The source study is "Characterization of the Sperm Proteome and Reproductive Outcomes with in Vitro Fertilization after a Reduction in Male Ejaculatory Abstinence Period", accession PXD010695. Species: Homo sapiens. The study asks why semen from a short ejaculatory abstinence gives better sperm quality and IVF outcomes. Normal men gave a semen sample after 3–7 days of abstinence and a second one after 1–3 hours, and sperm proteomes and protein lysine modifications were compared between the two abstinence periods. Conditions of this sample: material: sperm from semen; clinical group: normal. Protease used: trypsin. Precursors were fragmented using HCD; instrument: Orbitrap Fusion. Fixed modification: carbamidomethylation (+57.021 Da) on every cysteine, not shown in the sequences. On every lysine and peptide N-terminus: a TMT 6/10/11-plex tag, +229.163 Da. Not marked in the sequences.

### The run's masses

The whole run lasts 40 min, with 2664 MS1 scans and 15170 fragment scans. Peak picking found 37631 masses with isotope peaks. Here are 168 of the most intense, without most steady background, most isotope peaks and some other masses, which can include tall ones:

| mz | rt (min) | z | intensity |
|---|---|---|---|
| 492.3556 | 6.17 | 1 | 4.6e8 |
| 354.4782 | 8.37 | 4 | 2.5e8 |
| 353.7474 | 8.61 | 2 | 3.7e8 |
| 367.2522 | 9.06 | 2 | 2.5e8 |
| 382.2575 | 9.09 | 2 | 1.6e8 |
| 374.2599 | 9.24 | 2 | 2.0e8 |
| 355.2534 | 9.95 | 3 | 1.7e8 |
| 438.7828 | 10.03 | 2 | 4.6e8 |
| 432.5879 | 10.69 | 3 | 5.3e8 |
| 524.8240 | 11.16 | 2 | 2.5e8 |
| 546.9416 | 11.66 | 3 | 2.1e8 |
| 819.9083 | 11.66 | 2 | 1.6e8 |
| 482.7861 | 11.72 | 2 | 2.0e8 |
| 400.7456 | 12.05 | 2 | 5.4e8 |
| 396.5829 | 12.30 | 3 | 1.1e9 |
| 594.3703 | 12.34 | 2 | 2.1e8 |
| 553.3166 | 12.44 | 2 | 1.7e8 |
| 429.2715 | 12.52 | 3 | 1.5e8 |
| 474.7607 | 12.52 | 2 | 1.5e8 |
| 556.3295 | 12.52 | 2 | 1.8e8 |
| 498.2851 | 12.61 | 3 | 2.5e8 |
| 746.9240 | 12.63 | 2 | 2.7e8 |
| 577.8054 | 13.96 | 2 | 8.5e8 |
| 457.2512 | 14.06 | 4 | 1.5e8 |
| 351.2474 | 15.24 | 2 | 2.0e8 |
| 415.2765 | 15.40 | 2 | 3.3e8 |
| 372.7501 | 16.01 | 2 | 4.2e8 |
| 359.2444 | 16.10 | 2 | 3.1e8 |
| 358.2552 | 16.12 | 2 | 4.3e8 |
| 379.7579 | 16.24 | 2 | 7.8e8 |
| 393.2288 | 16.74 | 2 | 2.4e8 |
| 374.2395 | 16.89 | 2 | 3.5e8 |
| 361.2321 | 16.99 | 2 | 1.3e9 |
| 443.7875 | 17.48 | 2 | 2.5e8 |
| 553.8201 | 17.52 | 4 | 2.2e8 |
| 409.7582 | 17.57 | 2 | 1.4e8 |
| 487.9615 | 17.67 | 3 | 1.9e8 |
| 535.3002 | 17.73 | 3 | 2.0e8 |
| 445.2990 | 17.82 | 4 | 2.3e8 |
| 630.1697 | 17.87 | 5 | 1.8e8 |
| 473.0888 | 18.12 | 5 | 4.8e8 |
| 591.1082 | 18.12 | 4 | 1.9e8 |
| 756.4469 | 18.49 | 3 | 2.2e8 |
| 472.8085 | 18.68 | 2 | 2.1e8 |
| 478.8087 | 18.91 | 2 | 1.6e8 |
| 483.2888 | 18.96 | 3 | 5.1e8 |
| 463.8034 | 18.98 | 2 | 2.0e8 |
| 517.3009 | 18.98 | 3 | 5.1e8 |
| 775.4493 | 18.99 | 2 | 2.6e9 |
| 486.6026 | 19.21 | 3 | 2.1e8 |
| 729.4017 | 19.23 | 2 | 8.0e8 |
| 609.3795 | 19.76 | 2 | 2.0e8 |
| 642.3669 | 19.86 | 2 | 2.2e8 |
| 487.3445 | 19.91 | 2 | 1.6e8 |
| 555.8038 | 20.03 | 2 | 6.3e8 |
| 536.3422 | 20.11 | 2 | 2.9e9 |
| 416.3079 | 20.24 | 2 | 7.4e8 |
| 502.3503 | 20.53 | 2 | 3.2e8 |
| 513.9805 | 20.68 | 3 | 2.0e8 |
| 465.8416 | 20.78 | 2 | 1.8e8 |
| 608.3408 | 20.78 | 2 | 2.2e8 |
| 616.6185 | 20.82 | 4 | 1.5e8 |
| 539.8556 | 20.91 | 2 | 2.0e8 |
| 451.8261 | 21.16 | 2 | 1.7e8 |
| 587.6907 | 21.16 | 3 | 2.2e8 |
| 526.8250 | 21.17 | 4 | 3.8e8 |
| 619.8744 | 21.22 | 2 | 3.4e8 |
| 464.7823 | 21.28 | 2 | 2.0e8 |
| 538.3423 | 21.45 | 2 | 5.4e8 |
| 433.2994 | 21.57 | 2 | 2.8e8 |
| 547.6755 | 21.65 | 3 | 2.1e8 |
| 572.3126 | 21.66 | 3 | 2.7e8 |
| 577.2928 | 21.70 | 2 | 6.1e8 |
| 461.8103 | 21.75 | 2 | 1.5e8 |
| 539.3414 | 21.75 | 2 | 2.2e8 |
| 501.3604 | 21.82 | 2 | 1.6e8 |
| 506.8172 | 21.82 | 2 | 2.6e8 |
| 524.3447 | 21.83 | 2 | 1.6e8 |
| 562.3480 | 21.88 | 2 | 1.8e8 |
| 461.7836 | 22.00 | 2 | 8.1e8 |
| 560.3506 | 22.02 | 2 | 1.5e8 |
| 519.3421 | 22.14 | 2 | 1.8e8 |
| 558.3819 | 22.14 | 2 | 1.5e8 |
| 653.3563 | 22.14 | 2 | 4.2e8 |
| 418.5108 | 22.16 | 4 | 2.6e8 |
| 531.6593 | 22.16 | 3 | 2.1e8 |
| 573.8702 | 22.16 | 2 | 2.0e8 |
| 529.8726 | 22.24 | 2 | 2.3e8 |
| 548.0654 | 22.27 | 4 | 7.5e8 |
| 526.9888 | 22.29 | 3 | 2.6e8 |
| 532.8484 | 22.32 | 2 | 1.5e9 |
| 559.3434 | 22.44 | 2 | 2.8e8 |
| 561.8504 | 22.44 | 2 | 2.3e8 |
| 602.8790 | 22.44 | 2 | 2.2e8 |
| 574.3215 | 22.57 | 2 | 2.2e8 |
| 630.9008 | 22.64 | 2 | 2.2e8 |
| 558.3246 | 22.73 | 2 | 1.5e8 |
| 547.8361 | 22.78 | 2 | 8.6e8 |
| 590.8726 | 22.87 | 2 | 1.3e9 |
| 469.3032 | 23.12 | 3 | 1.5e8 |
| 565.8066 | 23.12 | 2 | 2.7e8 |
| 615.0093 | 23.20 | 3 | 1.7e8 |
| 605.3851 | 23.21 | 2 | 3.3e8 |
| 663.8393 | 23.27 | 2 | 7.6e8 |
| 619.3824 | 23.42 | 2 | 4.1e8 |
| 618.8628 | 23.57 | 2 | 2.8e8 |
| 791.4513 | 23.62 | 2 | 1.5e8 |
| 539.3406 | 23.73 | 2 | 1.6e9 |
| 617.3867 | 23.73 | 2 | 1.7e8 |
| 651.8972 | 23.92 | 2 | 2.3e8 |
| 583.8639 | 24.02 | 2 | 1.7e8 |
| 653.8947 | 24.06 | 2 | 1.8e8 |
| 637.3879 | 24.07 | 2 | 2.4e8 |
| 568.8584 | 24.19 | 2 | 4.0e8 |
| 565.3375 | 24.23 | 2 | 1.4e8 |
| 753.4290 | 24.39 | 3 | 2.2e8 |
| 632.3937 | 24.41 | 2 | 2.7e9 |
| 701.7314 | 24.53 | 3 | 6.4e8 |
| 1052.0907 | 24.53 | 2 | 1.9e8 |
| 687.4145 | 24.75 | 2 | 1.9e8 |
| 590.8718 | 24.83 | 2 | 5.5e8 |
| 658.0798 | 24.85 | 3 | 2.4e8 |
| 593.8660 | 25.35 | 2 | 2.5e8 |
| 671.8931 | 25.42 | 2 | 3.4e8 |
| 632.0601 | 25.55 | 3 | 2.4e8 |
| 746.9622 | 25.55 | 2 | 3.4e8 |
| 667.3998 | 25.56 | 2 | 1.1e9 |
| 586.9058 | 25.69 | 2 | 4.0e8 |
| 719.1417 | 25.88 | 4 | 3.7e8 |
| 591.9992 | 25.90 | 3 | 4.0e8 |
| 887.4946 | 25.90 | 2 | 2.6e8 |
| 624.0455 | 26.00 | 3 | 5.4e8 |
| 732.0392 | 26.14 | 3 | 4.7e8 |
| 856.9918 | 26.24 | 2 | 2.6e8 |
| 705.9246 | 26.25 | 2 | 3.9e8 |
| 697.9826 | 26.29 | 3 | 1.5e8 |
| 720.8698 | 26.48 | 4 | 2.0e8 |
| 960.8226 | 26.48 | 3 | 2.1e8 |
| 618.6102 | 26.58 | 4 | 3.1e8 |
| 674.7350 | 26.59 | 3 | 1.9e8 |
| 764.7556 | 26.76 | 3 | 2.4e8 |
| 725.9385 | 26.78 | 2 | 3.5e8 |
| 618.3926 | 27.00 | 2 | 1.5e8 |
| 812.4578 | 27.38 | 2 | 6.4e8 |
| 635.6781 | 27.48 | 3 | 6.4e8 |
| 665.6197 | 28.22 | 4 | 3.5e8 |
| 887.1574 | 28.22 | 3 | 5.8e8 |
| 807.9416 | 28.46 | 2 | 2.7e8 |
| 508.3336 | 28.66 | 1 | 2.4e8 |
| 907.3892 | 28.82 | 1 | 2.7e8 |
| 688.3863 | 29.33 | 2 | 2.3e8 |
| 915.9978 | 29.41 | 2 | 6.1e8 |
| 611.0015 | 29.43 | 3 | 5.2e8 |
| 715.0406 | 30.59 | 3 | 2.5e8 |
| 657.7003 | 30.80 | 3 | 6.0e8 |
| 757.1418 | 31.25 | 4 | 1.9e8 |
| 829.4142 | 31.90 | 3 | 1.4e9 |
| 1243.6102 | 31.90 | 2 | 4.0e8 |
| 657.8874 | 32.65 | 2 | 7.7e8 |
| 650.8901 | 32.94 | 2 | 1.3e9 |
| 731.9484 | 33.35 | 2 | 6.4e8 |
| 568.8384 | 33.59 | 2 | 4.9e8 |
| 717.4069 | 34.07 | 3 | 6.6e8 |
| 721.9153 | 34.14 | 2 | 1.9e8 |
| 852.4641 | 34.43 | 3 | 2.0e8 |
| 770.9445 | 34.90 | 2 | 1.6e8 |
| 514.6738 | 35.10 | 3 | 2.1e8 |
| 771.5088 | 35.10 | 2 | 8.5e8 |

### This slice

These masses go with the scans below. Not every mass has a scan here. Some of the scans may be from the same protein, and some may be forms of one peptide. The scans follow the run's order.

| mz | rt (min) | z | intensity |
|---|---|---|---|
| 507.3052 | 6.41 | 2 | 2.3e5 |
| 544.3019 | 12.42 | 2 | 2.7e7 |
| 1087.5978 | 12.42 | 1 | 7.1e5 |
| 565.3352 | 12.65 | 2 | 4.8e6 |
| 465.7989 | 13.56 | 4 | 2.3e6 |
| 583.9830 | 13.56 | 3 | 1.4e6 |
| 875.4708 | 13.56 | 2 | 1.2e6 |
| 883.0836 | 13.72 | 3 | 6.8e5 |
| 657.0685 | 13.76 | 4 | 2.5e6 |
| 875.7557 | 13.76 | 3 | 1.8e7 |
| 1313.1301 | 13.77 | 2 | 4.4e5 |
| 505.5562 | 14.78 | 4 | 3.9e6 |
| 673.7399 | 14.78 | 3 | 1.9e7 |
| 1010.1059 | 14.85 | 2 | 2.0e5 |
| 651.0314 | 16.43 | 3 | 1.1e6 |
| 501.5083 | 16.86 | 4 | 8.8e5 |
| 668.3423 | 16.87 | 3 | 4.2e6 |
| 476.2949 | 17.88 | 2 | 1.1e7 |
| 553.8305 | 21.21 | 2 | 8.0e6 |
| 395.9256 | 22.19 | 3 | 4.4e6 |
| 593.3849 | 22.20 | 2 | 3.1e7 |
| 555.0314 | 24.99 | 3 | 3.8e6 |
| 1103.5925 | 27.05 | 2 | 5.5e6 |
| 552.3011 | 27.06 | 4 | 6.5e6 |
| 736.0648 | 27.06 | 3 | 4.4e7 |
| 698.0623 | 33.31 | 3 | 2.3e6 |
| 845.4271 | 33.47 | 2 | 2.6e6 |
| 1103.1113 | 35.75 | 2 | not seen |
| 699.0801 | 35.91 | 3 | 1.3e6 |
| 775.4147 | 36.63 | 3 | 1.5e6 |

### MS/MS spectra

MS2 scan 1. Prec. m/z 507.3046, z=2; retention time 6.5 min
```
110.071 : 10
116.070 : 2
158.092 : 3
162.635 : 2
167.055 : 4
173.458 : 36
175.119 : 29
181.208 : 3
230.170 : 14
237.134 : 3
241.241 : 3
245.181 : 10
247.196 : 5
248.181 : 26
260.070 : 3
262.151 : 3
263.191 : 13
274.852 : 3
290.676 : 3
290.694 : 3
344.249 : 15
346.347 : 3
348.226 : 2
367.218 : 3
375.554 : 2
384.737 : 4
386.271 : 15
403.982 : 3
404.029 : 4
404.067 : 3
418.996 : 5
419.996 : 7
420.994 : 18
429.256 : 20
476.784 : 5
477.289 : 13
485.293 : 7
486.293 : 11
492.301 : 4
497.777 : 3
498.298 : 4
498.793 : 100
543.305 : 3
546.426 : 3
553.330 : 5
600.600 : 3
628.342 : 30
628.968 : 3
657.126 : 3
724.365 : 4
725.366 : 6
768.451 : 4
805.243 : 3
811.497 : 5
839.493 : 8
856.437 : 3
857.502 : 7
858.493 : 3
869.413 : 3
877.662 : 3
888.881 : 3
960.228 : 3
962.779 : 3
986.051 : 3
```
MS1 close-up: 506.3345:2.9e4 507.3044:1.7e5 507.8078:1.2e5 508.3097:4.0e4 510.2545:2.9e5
Interpretation: unidentified

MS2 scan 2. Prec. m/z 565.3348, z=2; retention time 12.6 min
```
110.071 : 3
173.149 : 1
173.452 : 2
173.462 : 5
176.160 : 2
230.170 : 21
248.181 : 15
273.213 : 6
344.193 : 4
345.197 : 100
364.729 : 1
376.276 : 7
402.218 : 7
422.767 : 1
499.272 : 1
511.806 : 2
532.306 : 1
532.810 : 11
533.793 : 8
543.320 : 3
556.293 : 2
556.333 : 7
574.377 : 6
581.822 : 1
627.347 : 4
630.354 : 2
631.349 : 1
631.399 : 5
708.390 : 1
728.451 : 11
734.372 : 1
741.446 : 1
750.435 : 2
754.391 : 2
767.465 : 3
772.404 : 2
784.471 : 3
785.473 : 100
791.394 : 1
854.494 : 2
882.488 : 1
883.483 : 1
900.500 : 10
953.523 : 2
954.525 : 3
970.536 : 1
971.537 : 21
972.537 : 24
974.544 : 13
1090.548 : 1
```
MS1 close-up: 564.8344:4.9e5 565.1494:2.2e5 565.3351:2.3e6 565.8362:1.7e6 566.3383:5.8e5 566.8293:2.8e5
Interpretation: N(+0.98)GPGPTK, confident
Assignments: 230.170 intact tag | 345.197 b1 | 364.729 y5^2 | 376.276 y1 | 402.218 b2 | 499.272 b3 | 556.293 b4 | 556.333 p-18^2 | 574.377 y3 | 631.399 y4 | 728.451 y5 | 754.391 b6 | 767.465 y6-18 | 785.473 y6

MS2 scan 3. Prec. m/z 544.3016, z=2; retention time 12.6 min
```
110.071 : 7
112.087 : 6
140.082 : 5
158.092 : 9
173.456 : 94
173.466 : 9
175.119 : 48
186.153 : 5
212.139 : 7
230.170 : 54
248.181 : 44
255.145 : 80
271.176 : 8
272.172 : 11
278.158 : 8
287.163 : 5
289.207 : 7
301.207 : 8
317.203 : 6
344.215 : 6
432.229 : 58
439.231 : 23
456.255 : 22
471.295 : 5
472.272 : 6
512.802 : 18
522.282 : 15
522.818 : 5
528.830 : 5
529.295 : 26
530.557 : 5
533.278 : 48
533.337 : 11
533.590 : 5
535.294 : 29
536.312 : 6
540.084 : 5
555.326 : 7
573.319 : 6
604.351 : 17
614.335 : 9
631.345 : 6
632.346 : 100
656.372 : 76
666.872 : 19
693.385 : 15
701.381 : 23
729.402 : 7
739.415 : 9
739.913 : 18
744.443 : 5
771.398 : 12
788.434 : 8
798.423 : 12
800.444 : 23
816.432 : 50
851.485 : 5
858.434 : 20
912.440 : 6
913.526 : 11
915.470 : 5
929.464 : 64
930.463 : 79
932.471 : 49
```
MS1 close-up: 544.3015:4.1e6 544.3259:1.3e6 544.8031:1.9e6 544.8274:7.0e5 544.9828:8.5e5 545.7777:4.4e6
Interpretation: SDTVPSPR, confident
Assignments: 112.087 R-17 immonium | 158.092 y1-17 | 175.119 y1 | 230.170 intact tag | 255.145 y2-17 | 272.172 y2 | 289.207 a1 | 317.203 b1 | 432.229 b2 | 439.231 y4-17 | 456.255 y4 | 533.278 b3 | 535.294 p-18^2 | 555.326 y5 | 604.351 a4 | 614.335 b4-18 | 632.346 b4 | 656.372 y6 | 729.402 b5 | 771.398 y7 | 788.434 a6 | 798.423 b6-18 | 816.432 b6

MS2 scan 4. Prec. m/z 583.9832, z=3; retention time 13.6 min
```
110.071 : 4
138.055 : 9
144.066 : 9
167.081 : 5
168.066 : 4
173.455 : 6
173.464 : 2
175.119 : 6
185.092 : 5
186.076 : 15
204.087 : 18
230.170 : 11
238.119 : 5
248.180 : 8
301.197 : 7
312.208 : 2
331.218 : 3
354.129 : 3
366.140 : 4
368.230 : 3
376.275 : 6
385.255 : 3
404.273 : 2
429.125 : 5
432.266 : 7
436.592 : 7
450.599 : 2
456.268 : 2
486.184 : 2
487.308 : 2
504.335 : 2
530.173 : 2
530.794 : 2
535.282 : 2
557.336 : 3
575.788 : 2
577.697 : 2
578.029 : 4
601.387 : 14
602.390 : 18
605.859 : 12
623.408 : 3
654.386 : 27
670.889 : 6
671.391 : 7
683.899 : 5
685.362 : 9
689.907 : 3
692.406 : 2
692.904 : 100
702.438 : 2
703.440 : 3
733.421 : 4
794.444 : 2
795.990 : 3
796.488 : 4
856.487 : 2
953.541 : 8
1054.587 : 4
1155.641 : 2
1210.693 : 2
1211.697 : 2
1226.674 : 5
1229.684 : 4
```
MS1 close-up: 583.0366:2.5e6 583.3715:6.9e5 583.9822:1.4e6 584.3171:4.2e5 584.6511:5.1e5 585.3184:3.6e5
Interpretation: TTPPTTATPIR plus O-linked sugar of composition HexNAc1Hex1 (+365.132 Da), site not determined, probable
Assignments: 138.055 HexNAc fragment | 144.066 HexNAc fragment | 168.066 HexNAc-2H2O | 175.119 y1 | 186.076 HexNAc-H2O | 204.087 HexNAc | 230.170 intact tag | 331.218 b1 | 366.140 HexHexNAc | 368.230 y3-17 | 385.255 y3 | 404.273 a2 | 432.266 b2 | 557.336 y5 | 692.904 Y0^2 | 794.444 Y1^2 | 856.487 y8 | 953.541 y9 | 1054.587 y10 | 1210.693 b10 | 1211.697 b10 13C

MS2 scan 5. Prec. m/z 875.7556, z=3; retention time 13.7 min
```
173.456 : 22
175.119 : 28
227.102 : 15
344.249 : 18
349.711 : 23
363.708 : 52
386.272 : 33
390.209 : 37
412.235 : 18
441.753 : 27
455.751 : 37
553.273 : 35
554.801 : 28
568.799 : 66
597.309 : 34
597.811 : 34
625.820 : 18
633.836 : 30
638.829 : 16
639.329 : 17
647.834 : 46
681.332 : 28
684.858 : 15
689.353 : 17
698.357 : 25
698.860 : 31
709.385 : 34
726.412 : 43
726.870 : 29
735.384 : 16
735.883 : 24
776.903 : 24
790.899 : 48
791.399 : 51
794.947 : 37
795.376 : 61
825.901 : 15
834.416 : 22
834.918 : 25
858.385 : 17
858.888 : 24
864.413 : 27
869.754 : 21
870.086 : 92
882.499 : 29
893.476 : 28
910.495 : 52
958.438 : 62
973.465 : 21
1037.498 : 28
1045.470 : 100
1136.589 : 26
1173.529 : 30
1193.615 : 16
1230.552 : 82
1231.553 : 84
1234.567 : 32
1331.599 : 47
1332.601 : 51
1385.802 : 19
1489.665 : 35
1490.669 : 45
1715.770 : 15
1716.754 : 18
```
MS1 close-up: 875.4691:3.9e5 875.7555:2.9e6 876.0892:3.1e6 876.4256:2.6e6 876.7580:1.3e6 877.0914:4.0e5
Interpretation: RPGGEPSPEGTTGQSYNQYSQR, confident
Assignments: 175.119 y1 | 227.102 internal EP | 363.708 b5^2 | 386.272 b1 | 390.209 y3 | 412.235 b6^2 | 455.751 b7^2 | 553.273 y4 | 568.799 b9^2 | 597.309 b10^2 | 597.811 b10^2 13C | 638.829 b11-18^2 | 639.329 b11-18^2 13C | 647.834 b11^2 | 681.332 y5 | 689.353 b12-18^2 | 698.357 b12^2 | 698.860 b12^2 13C | 709.385 b5-17 | 726.412 b5 | 726.870 b13^2 | 790.899 b14^2 | 791.399 b14^2 13C | 795.376 y6 | 825.901 b15-17^2 | 834.416 b15^2 | 834.918 b15^2 13C | 858.385 y15^2 | 858.888 y15^2 13C | 869.754 p-18^3 | 870.086 p-17^3 | 882.499 a7 | 893.476 b7-17 | 910.495 b7 | 958.438 y7 | 1045.470 y8 | 1136.589 b9 | 1173.529 y9 | 1193.615 b10 | 1230.552 y10 | 1231.553 y10 13C | 1331.599 y11 | 1332.601 y11 13C | 1489.665 y13 | 1490.669 y13 13C | 1715.770 y15

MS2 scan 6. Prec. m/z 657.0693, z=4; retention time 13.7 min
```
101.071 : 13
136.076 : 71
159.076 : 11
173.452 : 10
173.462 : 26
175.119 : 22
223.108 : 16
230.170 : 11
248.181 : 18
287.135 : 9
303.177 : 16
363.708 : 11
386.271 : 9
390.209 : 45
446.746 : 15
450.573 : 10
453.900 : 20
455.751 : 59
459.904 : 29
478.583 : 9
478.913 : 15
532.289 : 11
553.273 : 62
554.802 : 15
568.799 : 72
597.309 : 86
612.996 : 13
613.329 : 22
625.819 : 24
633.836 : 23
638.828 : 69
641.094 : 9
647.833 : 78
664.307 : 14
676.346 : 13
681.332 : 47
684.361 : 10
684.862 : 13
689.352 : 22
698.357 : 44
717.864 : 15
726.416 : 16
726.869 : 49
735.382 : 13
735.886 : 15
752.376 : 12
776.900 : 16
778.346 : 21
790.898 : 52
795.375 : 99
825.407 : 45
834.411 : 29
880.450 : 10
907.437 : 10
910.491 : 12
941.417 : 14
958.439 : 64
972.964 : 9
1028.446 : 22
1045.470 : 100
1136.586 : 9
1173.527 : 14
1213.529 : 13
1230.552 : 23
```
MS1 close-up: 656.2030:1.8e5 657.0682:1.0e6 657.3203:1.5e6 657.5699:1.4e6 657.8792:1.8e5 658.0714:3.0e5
The same neutral mass as scan 5, at another charge and at about the same time. Recurring here: scan 5's y3, y4, y5, y6, y7, y8, y9 and y10.
Interpretation: RPGGEPSPEGTTGQSYNQYSQR, confident
Assignments: 101.071 Q immonium | 136.076 Y immonium | 159.076 internal GT | 175.119 y1 | 230.170 intact tag | 287.135 internal TGQ | 303.177 y2 | 363.708 b5^2 | 386.271 b1 | 390.209 y3 | 446.746 b7-18^2 | 455.751 b7^2 | 553.273 y4 | 568.799 b9^2 | 597.309 b10^2 | 638.828 b11-18^2 | 647.833 b11^2 | 664.307 y5-17 | 681.332 y5 | 689.352 b12-18^2 | 698.357 b12^2 | 717.864 b13-18^2 | 726.416 b5 | 726.869 b13^2 | 778.346 y6-17 | 790.898 b14^2 | 795.375 y6 | 825.407 b15-18^2 | 834.411 b15^2 | 907.437 b16-17^2 | 910.491 b7 | 941.417 y7-17 | 958.439 y7 | 972.964 b17^2 | 1028.446 y8-17 | 1045.470 y8 | 1136.586 b9 | 1173.527 y9 | 1213.529 y10-17 | 1230.552 y10

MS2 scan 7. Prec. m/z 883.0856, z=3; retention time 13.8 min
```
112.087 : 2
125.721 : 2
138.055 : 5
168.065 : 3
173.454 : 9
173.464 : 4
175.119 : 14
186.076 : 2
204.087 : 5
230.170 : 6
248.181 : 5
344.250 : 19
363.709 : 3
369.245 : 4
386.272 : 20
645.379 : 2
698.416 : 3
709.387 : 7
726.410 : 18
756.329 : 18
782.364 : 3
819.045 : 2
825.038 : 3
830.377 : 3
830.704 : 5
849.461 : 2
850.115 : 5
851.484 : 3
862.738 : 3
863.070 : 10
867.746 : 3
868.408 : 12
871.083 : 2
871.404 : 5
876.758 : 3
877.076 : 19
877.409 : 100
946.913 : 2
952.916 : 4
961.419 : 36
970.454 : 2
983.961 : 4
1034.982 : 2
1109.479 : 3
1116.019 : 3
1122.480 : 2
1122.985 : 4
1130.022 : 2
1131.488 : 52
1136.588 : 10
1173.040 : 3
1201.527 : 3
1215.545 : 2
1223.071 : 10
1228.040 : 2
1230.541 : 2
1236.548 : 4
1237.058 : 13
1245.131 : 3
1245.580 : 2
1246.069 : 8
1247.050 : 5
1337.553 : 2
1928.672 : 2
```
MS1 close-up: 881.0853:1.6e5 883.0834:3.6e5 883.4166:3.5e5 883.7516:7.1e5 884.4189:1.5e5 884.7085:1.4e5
Interpretation: no confident match

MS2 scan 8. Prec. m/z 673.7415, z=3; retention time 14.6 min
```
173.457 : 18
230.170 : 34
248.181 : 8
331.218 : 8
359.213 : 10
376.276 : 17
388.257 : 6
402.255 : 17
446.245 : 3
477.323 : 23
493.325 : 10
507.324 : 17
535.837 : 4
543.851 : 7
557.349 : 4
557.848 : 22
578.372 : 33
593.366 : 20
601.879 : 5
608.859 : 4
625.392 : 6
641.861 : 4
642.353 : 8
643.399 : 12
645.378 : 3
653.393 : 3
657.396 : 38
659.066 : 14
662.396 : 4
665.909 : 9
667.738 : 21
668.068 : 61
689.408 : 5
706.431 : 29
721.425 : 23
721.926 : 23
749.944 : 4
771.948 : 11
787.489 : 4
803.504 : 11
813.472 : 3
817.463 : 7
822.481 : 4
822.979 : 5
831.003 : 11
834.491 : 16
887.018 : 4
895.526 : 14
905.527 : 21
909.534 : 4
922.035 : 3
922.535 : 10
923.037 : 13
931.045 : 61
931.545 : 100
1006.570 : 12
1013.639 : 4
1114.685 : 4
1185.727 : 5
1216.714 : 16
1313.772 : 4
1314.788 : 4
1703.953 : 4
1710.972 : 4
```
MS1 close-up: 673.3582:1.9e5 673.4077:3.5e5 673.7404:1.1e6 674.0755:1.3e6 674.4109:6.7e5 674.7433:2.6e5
Interpretation: ESKPLTAQQTTK, confident
Assignments: 230.170 intact tag | 331.218 a1 | 359.213 b1 | 376.276 y1 | 402.255 b3^2 | 446.245 b2 | 477.323 y2 | 507.324 b5^2 | 557.848 b6^2 | 578.372 y3 | 593.366 b7^2 | 608.859 y9^2 | 657.396 b8^2 | 667.738 p-18^3 | 668.068 p-17^3 | 689.408 y4-17 | 706.431 y4 | 721.425 b9^2 | 721.926 b9^2 13C | 771.948 b10^2 | 787.489 y10^2 | 803.504 b3 | 813.472 b11-18^2 | 817.463 y5-17 | 822.481 b11^2 | 822.979 b11^2 13C | 831.003 y11^2 | 834.491 y5 | 905.527 y6 | 1006.570 y7 | 1013.639 b5 | 1114.685 b6 | 1185.727 b7 | 1216.714 y9 | 1313.772 b8

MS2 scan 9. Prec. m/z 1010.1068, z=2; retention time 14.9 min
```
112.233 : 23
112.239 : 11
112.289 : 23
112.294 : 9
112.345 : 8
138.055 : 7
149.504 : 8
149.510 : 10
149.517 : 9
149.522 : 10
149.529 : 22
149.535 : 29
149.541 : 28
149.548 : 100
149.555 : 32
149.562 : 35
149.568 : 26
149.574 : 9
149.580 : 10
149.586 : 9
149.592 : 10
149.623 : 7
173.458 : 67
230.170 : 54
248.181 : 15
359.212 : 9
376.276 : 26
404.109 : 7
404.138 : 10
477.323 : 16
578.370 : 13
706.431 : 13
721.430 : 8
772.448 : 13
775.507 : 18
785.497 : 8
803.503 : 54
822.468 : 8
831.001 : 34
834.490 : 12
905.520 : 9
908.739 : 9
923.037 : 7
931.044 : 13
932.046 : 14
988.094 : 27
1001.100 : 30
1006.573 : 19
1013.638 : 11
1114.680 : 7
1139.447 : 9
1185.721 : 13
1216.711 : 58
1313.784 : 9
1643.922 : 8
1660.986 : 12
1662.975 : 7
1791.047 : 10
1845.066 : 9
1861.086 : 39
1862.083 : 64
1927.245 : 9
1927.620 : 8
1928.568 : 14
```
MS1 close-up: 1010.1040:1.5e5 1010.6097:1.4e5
Same neutral mass as scan 8, in a different charge state and at about the same time. Recurring here: scan 8's y2, y3, y4, y5, y6, y7, y9 and y11^2.
Interpretation: ESKPLTAQQTTK, confident
Assignments: 230.170 intact tag | 359.212 b1 | 376.276 y1 | 477.323 y2 | 578.370 y3 | 706.431 y4 | 721.430 b9^2 | 775.507 a3 | 785.497 b3-18 | 803.503 b3 | 822.468 b11^2 | 831.001 y11^2 | 834.490 y5 | 905.520 y6 | 1001.100 p-18^2 | 1006.573 y7 | 1013.638 b5 | 1114.680 b6 | 1185.721 b7 | 1216.711 y9 | 1313.784 b8 | 1643.922 b11 | 1660.986 y11

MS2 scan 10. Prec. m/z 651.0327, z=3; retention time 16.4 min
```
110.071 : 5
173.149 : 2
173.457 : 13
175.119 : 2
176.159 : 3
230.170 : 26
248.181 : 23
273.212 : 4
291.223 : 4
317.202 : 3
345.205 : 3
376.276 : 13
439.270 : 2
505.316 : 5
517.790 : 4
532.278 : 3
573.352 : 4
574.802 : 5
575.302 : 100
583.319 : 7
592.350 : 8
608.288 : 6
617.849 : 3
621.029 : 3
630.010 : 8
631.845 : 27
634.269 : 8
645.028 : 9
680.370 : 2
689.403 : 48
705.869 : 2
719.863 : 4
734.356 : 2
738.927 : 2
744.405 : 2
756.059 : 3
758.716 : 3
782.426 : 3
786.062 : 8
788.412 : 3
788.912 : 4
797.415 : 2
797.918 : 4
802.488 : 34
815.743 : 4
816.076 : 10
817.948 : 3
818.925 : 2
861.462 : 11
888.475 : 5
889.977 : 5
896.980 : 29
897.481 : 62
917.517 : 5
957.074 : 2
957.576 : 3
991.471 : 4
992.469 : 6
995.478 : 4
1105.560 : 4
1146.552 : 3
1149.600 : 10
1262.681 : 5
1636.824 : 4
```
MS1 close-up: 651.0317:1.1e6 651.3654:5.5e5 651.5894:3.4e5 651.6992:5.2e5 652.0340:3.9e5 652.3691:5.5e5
Interpretation: SACKEDIPSEK, confident
Assignments: 230.170 intact tag | 317.202 b1 | 345.205 y4^2 | 376.276 y1 | 505.316 y2 | 517.790 b5^2 | 575.302 b6^2 | 592.350 y3 | 631.845 b7^2 | 645.028 p-18^3 | 680.370 b8^2 | 689.403 y4 | 782.426 y9^2 | 788.412 b10^2 | 788.912 b10^2 13C | 802.488 y5 | 817.948 y10^2 | 917.517 y6 | 1149.600 b6 | 1262.681 b7

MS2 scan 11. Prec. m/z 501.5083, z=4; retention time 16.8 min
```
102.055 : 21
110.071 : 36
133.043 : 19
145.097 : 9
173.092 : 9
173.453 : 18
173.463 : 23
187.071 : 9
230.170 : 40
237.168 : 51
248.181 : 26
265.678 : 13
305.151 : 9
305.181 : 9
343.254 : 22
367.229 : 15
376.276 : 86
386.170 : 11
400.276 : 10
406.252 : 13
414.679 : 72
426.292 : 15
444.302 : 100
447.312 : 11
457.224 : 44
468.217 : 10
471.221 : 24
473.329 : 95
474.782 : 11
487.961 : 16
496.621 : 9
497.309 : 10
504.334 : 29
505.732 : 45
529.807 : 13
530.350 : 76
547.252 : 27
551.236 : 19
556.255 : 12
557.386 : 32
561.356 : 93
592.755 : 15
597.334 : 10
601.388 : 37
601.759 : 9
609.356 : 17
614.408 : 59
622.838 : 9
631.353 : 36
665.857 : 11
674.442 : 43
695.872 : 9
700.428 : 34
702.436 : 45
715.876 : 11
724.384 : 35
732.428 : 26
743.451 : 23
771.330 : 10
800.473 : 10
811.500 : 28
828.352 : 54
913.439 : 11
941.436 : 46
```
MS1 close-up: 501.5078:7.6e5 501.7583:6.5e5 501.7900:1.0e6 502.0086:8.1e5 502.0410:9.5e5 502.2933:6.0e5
Interpretation: HCEDGICTVTAGPK, confident
Assignments: 102.055 E immonium | 110.071 H immonium | 133.043 C(cam) immonium | 145.097 internal TA-28 | 173.092 internal TA | 230.170 intact tag | 237.168 y2^2 | 265.678 y3^2 | 367.229 b1 | 376.276 y1 | 386.170 b4^2 | 414.679 b5^2 | 471.221 b6^2 | 473.329 y2 | 530.350 y3 | 551.236 b7^2 | 592.755 b8-18^2 | 601.388 y4 | 601.759 b8^2 | 702.436 y5 | 771.330 b4 | 828.352 b5 | 913.439 a6 | 941.436 b6
Likely interfering peptide: LTIGEGQQHHLGGAK [z=4] - 444.302 b2 | 447.312 y2 | 504.334 y3 | 557.386 b3 | 561.356 y4 | 614.408 b4 | 674.442 y5 | 743.451 b5 | 800.473 b6 | 811.500 y6

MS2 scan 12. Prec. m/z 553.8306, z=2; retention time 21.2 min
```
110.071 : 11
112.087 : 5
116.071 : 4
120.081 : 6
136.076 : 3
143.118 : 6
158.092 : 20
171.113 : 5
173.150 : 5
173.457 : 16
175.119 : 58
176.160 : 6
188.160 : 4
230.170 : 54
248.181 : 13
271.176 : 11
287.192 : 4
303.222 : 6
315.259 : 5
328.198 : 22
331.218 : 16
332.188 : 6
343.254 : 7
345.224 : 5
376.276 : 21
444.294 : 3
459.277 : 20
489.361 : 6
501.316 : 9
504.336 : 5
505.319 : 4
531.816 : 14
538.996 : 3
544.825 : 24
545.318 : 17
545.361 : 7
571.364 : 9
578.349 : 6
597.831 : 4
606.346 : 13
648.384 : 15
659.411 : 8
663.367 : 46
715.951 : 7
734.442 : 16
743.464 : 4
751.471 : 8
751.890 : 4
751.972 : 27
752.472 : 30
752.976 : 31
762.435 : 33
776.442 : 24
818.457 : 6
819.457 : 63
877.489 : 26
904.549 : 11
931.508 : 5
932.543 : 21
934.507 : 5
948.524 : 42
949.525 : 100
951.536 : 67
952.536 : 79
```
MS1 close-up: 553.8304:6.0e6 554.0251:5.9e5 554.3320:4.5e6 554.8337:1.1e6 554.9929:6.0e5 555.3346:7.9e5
Interpretation: TQFGVGLR, confident
Assignments: 112.087 R-17 immonium | 120.081 F immonium | 158.092 y1-17 | 175.119 y1 | 230.170 intact tag | 271.176 y2-17 | 303.222 a1 | 328.198 y3-17 | 331.218 b1 | 345.224 y3 | 444.294 y4 | 459.277 b2 | 501.316 y5 | 544.825 p-18^2 | 545.318 p-17^2 | 578.349 a3 | 606.346 b3 | 648.384 y6 | 663.367 b4 | 734.442 a5 | 762.435 b5 | 776.442 y7 | 819.457 b6 | 904.549 a7 | 932.543 b7

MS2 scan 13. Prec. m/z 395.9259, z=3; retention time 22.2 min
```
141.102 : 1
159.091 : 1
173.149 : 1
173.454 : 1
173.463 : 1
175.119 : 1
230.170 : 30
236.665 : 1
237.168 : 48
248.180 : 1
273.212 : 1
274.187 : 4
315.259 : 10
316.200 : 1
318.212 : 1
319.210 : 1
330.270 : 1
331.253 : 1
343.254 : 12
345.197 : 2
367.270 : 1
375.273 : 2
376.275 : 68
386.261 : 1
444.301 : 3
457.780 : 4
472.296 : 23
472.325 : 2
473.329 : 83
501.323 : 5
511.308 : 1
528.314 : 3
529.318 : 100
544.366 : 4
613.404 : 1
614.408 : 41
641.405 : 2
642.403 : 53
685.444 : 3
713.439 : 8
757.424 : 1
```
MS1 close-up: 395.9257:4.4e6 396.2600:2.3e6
Interpretation: IEGLAPK, confident
Assignments: 230.170 intact tag | 237.168 y2^2 | 315.259 a1 | 343.254 b1 | 376.275 y1 | 444.301 a2 | 472.296 b2 | 473.329 y2 | 501.323 a3 | 511.308 b3-18 | 529.318 b3 | 544.366 y3 | 614.408 a4 | 642.403 b4 | 685.444 a5 | 713.439 b5

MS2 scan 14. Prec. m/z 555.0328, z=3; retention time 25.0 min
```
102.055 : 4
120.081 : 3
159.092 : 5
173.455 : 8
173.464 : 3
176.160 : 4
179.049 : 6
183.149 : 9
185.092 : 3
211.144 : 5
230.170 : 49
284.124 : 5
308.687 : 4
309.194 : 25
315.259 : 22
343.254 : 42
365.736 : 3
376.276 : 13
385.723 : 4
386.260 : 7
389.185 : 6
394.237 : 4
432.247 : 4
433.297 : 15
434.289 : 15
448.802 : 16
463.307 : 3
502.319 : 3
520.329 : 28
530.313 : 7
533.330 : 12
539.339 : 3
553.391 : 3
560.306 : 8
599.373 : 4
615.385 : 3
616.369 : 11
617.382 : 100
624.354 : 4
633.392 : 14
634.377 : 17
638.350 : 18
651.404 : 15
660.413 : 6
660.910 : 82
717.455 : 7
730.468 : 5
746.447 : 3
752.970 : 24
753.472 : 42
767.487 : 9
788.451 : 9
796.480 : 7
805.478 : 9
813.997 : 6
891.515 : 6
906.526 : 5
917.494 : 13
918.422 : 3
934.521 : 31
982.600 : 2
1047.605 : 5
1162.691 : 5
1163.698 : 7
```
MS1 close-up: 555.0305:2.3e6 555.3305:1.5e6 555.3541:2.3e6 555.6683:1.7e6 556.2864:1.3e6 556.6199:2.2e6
Interpretation: LPIVDKYK, confident
Assignments: 230.170 intact tag | 315.259 a1 | 343.254 b1 | 376.276 y1 | 448.802 y3^2 | 539.339 y2 | 553.391 b3 | 767.487 b5

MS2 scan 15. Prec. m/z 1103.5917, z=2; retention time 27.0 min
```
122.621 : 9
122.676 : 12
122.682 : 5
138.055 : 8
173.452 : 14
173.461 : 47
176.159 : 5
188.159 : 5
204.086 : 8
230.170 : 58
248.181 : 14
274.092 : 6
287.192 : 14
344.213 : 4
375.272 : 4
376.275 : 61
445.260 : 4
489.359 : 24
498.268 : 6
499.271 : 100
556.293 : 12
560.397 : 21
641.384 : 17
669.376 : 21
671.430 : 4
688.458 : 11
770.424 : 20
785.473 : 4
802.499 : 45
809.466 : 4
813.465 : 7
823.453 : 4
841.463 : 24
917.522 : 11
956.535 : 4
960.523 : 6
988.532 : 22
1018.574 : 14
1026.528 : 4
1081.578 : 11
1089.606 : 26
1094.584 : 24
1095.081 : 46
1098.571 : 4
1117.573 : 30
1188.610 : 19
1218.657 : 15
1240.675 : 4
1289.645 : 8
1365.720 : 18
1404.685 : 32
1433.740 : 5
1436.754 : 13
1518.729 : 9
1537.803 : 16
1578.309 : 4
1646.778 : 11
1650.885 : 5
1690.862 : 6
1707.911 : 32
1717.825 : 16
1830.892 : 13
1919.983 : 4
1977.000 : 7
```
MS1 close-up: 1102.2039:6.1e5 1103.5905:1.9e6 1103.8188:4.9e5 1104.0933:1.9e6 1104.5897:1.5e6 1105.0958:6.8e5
Interpretation: GPDGLTAFEATDNQAIK, confident
Assignments: 230.170 intact tag | 287.192 b1 | 376.275 y1 | 489.359 y2 | 499.271 b3 | 556.293 b4 | 560.397 y3 | 641.384 a5 | 669.376 b5 | 671.430 y4-17 | 688.458 y4 | 770.424 b6 | 785.473 y5-17 | 802.499 y5 | 813.465 a7 | 823.453 b7-18 | 841.463 b7 | 917.522 y6 | 988.532 b8 | 1018.574 y7 | 1089.606 y8 | 1094.584 p-18^2 | 1095.081 p-17^2 | 1117.573 b9 | 1188.610 b10 | 1218.657 y9 | 1289.645 b11 | 1365.720 y10 | 1404.685 b12 | 1436.754 y11 | 1518.729 b13 | 1537.803 y12 | 1646.778 b14 | 1650.885 y13 | 1707.911 y14 | 1717.825 b15 | 1830.892 b16 | 1919.983 y16

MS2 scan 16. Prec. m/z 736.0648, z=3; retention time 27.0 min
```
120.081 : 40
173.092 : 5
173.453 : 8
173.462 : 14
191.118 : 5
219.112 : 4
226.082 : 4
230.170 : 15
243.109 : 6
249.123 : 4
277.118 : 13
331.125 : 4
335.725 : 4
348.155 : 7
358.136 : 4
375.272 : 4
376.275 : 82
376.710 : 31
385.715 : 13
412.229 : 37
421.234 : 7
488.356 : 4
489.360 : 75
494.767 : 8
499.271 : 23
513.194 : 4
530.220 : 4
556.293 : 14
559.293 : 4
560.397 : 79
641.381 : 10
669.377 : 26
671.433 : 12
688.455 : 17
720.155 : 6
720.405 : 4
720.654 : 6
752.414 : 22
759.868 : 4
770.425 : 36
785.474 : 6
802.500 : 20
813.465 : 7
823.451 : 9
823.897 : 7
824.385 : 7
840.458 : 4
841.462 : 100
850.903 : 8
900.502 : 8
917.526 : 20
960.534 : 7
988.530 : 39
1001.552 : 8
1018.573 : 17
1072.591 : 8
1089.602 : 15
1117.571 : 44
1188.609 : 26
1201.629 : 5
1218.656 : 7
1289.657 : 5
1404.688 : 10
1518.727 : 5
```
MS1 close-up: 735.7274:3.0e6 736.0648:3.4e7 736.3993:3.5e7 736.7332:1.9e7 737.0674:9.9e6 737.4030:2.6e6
The same neutral mass as scan 15, at another charge and at about the same time. Shared peaks include that scan's y2, y3, y4, y5, y6, y7, y8 and y9.
Interpretation: GPDGLTAFEATDNQAIK, confident
Assignments: 120.081 F immonium | 173.092 internal TA | 191.118 internal AF-28 | 219.112 internal AF | 230.170 intact tag | 243.109 internal NQ | 249.123 internal FE-28 | 277.118 internal FE | 331.125 internal TDN | 348.155 internal AFE | 358.136 internal DNQ | 376.275 y1 | 489.360 y2 | 499.271 b3 | 556.293 b4 | 560.397 y3 | 641.381 a5 | 669.377 b5 | 671.433 y4-17 | 688.455 y4 | 752.414 b6-18 | 770.425 b6 | 785.474 y5-17 | 802.500 y5 | 813.465 a7 | 823.451 b7-18 | 841.462 b7 | 900.502 y6-17 | 917.526 y6 | 960.534 a8 | 988.530 b8 | 1001.552 y7-17 | 1018.573 y7 | 1072.591 y8-17 | 1089.602 y8 | 1117.571 b9 | 1188.609 b10 | 1201.629 y9-17 | 1218.656 y9 | 1289.657 b11 | 1404.688 b12 | 1518.727 b13

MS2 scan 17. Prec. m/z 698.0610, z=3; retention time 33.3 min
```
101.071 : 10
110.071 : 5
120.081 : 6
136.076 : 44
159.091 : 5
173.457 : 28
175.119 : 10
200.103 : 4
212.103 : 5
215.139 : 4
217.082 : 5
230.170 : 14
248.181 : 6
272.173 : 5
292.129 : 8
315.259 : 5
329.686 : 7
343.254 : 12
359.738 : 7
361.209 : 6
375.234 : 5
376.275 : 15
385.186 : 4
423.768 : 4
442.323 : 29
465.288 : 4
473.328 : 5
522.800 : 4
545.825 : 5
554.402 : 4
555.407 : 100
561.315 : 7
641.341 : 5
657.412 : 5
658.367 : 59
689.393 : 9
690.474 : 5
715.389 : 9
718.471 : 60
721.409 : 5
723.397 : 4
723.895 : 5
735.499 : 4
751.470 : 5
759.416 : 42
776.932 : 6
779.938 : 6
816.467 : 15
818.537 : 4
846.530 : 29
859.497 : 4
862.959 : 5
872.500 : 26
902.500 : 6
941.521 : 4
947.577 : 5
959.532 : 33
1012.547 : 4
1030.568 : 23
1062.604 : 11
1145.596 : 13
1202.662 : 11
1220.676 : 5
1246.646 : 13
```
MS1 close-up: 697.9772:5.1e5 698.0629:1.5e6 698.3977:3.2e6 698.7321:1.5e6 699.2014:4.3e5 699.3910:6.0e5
Interpretation: IVLYQTDASLTPWTVR, confident
Assignments: 101.071 Q immonium | 136.076 Y immonium | 159.091 W immonium | 175.119 y1 | 215.139 internal LT | 217.082 internal TD | 230.170 intact tag | 292.129 internal YQ | 315.259 a1 | 329.686 y5^2 | 343.254 b1 | 375.234 y3 | 385.186 internal TPW | 442.323 b2 | 555.407 b3 | 561.315 y4 | 641.341 y5-17 | 658.367 y5 | 690.474 a4 | 718.471 b4 | 759.416 y6 | 818.537 a5 | 846.530 b5 | 872.500 y7 | 941.521 y8-18 | 947.577 b6 | 959.532 y8 | 1030.568 y9 | 1062.604 b7 | 1145.596 y10 | 1202.662 b9-18 | 1220.676 b9 | 1246.646 y11

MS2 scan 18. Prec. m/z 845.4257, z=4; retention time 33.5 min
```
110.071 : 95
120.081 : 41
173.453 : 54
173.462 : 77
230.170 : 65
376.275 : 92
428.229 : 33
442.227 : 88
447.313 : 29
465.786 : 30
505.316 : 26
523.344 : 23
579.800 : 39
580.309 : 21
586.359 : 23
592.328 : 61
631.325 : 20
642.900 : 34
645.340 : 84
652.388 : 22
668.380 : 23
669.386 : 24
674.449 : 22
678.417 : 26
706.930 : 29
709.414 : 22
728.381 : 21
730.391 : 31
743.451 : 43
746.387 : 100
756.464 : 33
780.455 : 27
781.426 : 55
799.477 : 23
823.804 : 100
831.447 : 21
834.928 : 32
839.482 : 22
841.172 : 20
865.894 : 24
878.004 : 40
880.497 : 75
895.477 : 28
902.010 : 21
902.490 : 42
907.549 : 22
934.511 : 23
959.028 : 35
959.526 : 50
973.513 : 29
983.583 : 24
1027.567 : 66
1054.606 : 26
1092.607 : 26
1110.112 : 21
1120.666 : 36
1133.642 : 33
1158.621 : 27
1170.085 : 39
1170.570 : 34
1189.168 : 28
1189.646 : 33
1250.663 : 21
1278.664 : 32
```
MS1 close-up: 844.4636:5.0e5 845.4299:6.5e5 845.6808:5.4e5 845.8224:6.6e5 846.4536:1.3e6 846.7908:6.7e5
Interpretation: not identified

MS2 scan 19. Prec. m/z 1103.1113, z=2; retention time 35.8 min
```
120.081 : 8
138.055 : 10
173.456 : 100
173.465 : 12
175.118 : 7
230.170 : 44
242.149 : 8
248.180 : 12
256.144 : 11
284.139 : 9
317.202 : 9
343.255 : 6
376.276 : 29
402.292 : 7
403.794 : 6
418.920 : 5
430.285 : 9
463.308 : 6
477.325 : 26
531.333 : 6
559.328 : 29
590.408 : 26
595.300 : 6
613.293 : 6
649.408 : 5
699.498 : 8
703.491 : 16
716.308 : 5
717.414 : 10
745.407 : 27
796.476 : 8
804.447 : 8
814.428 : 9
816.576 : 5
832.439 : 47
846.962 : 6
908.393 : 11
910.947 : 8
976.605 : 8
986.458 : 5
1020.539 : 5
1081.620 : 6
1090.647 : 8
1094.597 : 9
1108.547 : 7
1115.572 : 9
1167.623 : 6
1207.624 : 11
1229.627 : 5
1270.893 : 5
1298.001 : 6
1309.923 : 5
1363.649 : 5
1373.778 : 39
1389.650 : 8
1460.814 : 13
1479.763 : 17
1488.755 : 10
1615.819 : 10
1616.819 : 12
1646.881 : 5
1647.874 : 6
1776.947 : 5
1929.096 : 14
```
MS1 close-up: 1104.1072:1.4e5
Interpretation: SLEWSPWNCILLTK, confident
Assignments: 230.170 intact tag | 256.144 internal PW-28 | 284.139 internal PW | 317.202 b1 | 376.276 y1 | 402.292 a2 | 430.285 b2 | 477.325 y2 | 531.333 a3 | 559.328 b3 | 590.408 y3 | 703.491 y4 | 717.414 a4 | 745.407 b4 | 804.447 a5 | 814.428 b5-18 | 816.576 y5 | 832.439 b5 | 976.605 y6 | 1090.647 y7 | 1094.597 p-17^2 | 1115.572 b7 | 1373.778 y9 | 1389.650 b9 | 1460.814 y10 | 1615.819 b11 | 1616.819 b11 13C | 1646.881 y11 | 1647.874 y11 13C

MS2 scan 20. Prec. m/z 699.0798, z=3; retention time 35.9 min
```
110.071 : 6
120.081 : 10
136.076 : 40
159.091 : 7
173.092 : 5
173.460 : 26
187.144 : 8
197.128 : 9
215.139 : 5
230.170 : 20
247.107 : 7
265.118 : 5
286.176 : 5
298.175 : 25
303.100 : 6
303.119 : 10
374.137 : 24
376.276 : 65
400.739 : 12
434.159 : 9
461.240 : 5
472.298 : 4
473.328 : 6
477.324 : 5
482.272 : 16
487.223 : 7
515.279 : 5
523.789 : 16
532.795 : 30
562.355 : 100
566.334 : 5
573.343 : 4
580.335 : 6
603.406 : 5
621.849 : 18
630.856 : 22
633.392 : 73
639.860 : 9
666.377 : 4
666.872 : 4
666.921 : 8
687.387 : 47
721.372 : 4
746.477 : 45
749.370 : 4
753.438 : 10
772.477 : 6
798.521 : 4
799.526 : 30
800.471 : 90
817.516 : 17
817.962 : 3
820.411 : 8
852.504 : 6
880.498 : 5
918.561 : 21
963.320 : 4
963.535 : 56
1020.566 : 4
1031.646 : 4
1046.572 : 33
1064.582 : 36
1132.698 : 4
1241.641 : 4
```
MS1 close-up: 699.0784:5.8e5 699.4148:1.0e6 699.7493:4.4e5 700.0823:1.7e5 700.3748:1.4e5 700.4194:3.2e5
Interpretation: EITNLYTITALAWK, confident
Assignments: 136.076 Y immonium | 159.091 W immonium | 173.092 internal TA | 187.144 internal IT-28 | 197.128 internal IT-18 | 215.139 internal IT | 230.170 intact tag | 247.107 internal YT-18 | 265.118 internal YT | 286.176 internal ITA | 376.276 y1 | 472.298 b2 | 562.355 y2 | 573.343 b3 | 633.392 y3 | 687.387 b4 | 746.477 y4 | 753.438 y11-17^2 | 772.477 a5 | 800.471 b5 | 817.516 y5 | 918.561 y6 | 963.535 b6 | 1031.646 y7 | 1046.572 b7-18 | 1064.582 b7 | 1132.698 y8

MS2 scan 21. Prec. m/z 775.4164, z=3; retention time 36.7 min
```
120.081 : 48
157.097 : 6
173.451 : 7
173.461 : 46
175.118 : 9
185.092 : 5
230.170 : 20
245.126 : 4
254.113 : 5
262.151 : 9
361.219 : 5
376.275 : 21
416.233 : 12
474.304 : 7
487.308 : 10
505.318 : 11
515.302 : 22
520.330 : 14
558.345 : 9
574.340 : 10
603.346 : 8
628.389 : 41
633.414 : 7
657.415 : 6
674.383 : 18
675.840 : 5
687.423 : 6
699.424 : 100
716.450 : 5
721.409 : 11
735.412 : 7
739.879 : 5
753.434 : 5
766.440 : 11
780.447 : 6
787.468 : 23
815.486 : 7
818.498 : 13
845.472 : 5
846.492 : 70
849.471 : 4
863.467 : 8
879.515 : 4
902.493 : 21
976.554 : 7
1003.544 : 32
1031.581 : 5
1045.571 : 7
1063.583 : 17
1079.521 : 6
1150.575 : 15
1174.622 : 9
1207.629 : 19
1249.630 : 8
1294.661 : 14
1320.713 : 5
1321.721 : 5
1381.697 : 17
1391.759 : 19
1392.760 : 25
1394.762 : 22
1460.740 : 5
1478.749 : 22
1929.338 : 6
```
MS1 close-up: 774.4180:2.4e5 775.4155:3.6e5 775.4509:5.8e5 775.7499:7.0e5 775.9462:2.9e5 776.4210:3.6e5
Interpretation: ADVLAFPSSGFTDLAEIVSR, confident
Assignments: 120.081 F immonium | 157.097 internal PS-28 | 175.118 y1 | 185.092 internal PS | 230.170 intact tag | 245.126 y2-17 | 262.151 y2 | 361.219 y3 | 416.233 b2 | 474.304 y4 | 487.308 a3 | 515.302 b3 | 603.346 y5 | 628.389 b4 | 674.383 y6 | 699.424 b5 | 739.879 y14^2 | 787.468 y7 | 818.498 a6 | 846.492 b6 | 902.493 y8 | 1003.544 y9 | 1174.622 b10 | 1207.629 y11 | 1294.661 y12 | 1381.697 y13 | 1460.740 y14-18 | 1478.749 y14
Likely interfering peptide: GSISIQTEEK [z=2] - 376.275 y1 | 505.318 y2 | 574.340 b4 | 687.423 b5 | 735.412 y4 | 815.486 b6 | 863.467 y5 | 976.554 y6 | 1045.571 b8 | 1063.583 y7

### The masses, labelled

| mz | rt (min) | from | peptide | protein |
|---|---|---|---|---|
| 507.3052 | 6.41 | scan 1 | unlabelled | - |
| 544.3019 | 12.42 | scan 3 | SDTVPSPR | FN1 |
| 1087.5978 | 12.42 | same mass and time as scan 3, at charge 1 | SDTVPSPR | FN1 |
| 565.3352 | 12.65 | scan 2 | N(+0.98)GPGPTK | FN1 |
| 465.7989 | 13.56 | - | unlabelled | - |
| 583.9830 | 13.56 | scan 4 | TTPPTTATPIR + O-linked sugar of composition HexNAc1Hex1 (+365.132 Da) (site open) | FN1 |
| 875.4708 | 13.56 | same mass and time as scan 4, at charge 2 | TTPPTTATPIR with O-linked sugar of composition HexNAc1Hex1 (+365.132 Da) (unlocalised) | FN1 |
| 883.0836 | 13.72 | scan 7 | unlabelled | - |
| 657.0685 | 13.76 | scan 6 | RPGGEPSPEGTTGQSYNQYSQR | FN1 |
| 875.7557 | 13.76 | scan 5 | RPGGEPSPEGTTGQSYNQYSQR | FN1 |
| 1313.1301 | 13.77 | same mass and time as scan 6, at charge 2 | RPGGEPSPEGTTGQSYNQYSQR | FN1 |
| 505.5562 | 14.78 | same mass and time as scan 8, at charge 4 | ESKPLTAQQTTK | FN1 |
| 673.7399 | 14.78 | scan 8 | ESKPLTAQQTTK | FN1 |
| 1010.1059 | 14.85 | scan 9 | ESKPLTAQQTTK | FN1 |
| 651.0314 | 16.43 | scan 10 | SACKEDIPSEK | PEA15 |
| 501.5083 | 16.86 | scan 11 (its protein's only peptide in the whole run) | HCEDGICTVTAGPK | NFKB1 (rests on one peptide) |
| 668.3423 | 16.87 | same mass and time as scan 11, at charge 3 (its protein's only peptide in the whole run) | HCEDGICTVTAGPK | NFKB1 (rests on one peptide) |
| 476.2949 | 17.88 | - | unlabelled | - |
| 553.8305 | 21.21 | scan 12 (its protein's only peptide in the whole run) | TQFGVGLR | KIAA0319L (rests on one peptide) |
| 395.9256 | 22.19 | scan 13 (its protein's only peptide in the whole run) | IEGLAPK | TOMM5 (rests on one peptide) |
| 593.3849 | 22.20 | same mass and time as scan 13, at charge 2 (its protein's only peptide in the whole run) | IEGLAPK | TOMM5 (rests on one peptide) |
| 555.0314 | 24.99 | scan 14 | LPIVDKYK | GSPT1 (or a close relative) |
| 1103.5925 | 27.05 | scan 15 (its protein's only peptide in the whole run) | GPDGLTAFEATDNQAIK | MTPN (rests on one peptide) |
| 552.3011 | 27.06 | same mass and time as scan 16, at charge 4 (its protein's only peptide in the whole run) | GPDGLTAFEATDNQAIK | MTPN (rests on one peptide) |
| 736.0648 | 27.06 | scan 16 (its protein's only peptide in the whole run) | GPDGLTAFEATDNQAIK | MTPN (rests on one peptide) |
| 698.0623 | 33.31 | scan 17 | IVLYQTDASLTPWTVR | PNPLA6 |
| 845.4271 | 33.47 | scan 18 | unlabelled | - |
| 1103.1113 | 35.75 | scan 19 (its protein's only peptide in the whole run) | SLEWSPWNCILLTK | IQUB (rests on one peptide) |
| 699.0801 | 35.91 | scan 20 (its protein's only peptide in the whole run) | EITNLYTITALAWK | IFT172 (rests on one peptide) |
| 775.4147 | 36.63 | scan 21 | ADVLAFPSSGFTDLAEIVSR | PNPLA6 |

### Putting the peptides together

- Scans 2, 3, 4, 5, 6, 8 and 9: 5 peptides of Fibronectin (FN1, P02751). These scans cover residues 904-911, 985-996, 1671-1677, 2151-2161 and 2426-2447 of its 2477 residues.
- Scans 17 and 21: 2 peptides of Patatin-like phospholipase domain-containing protein 6 (PNPLA6, Q8IY17). These scans cover residues 851-866 and 1281-1300 of its 1375 residues.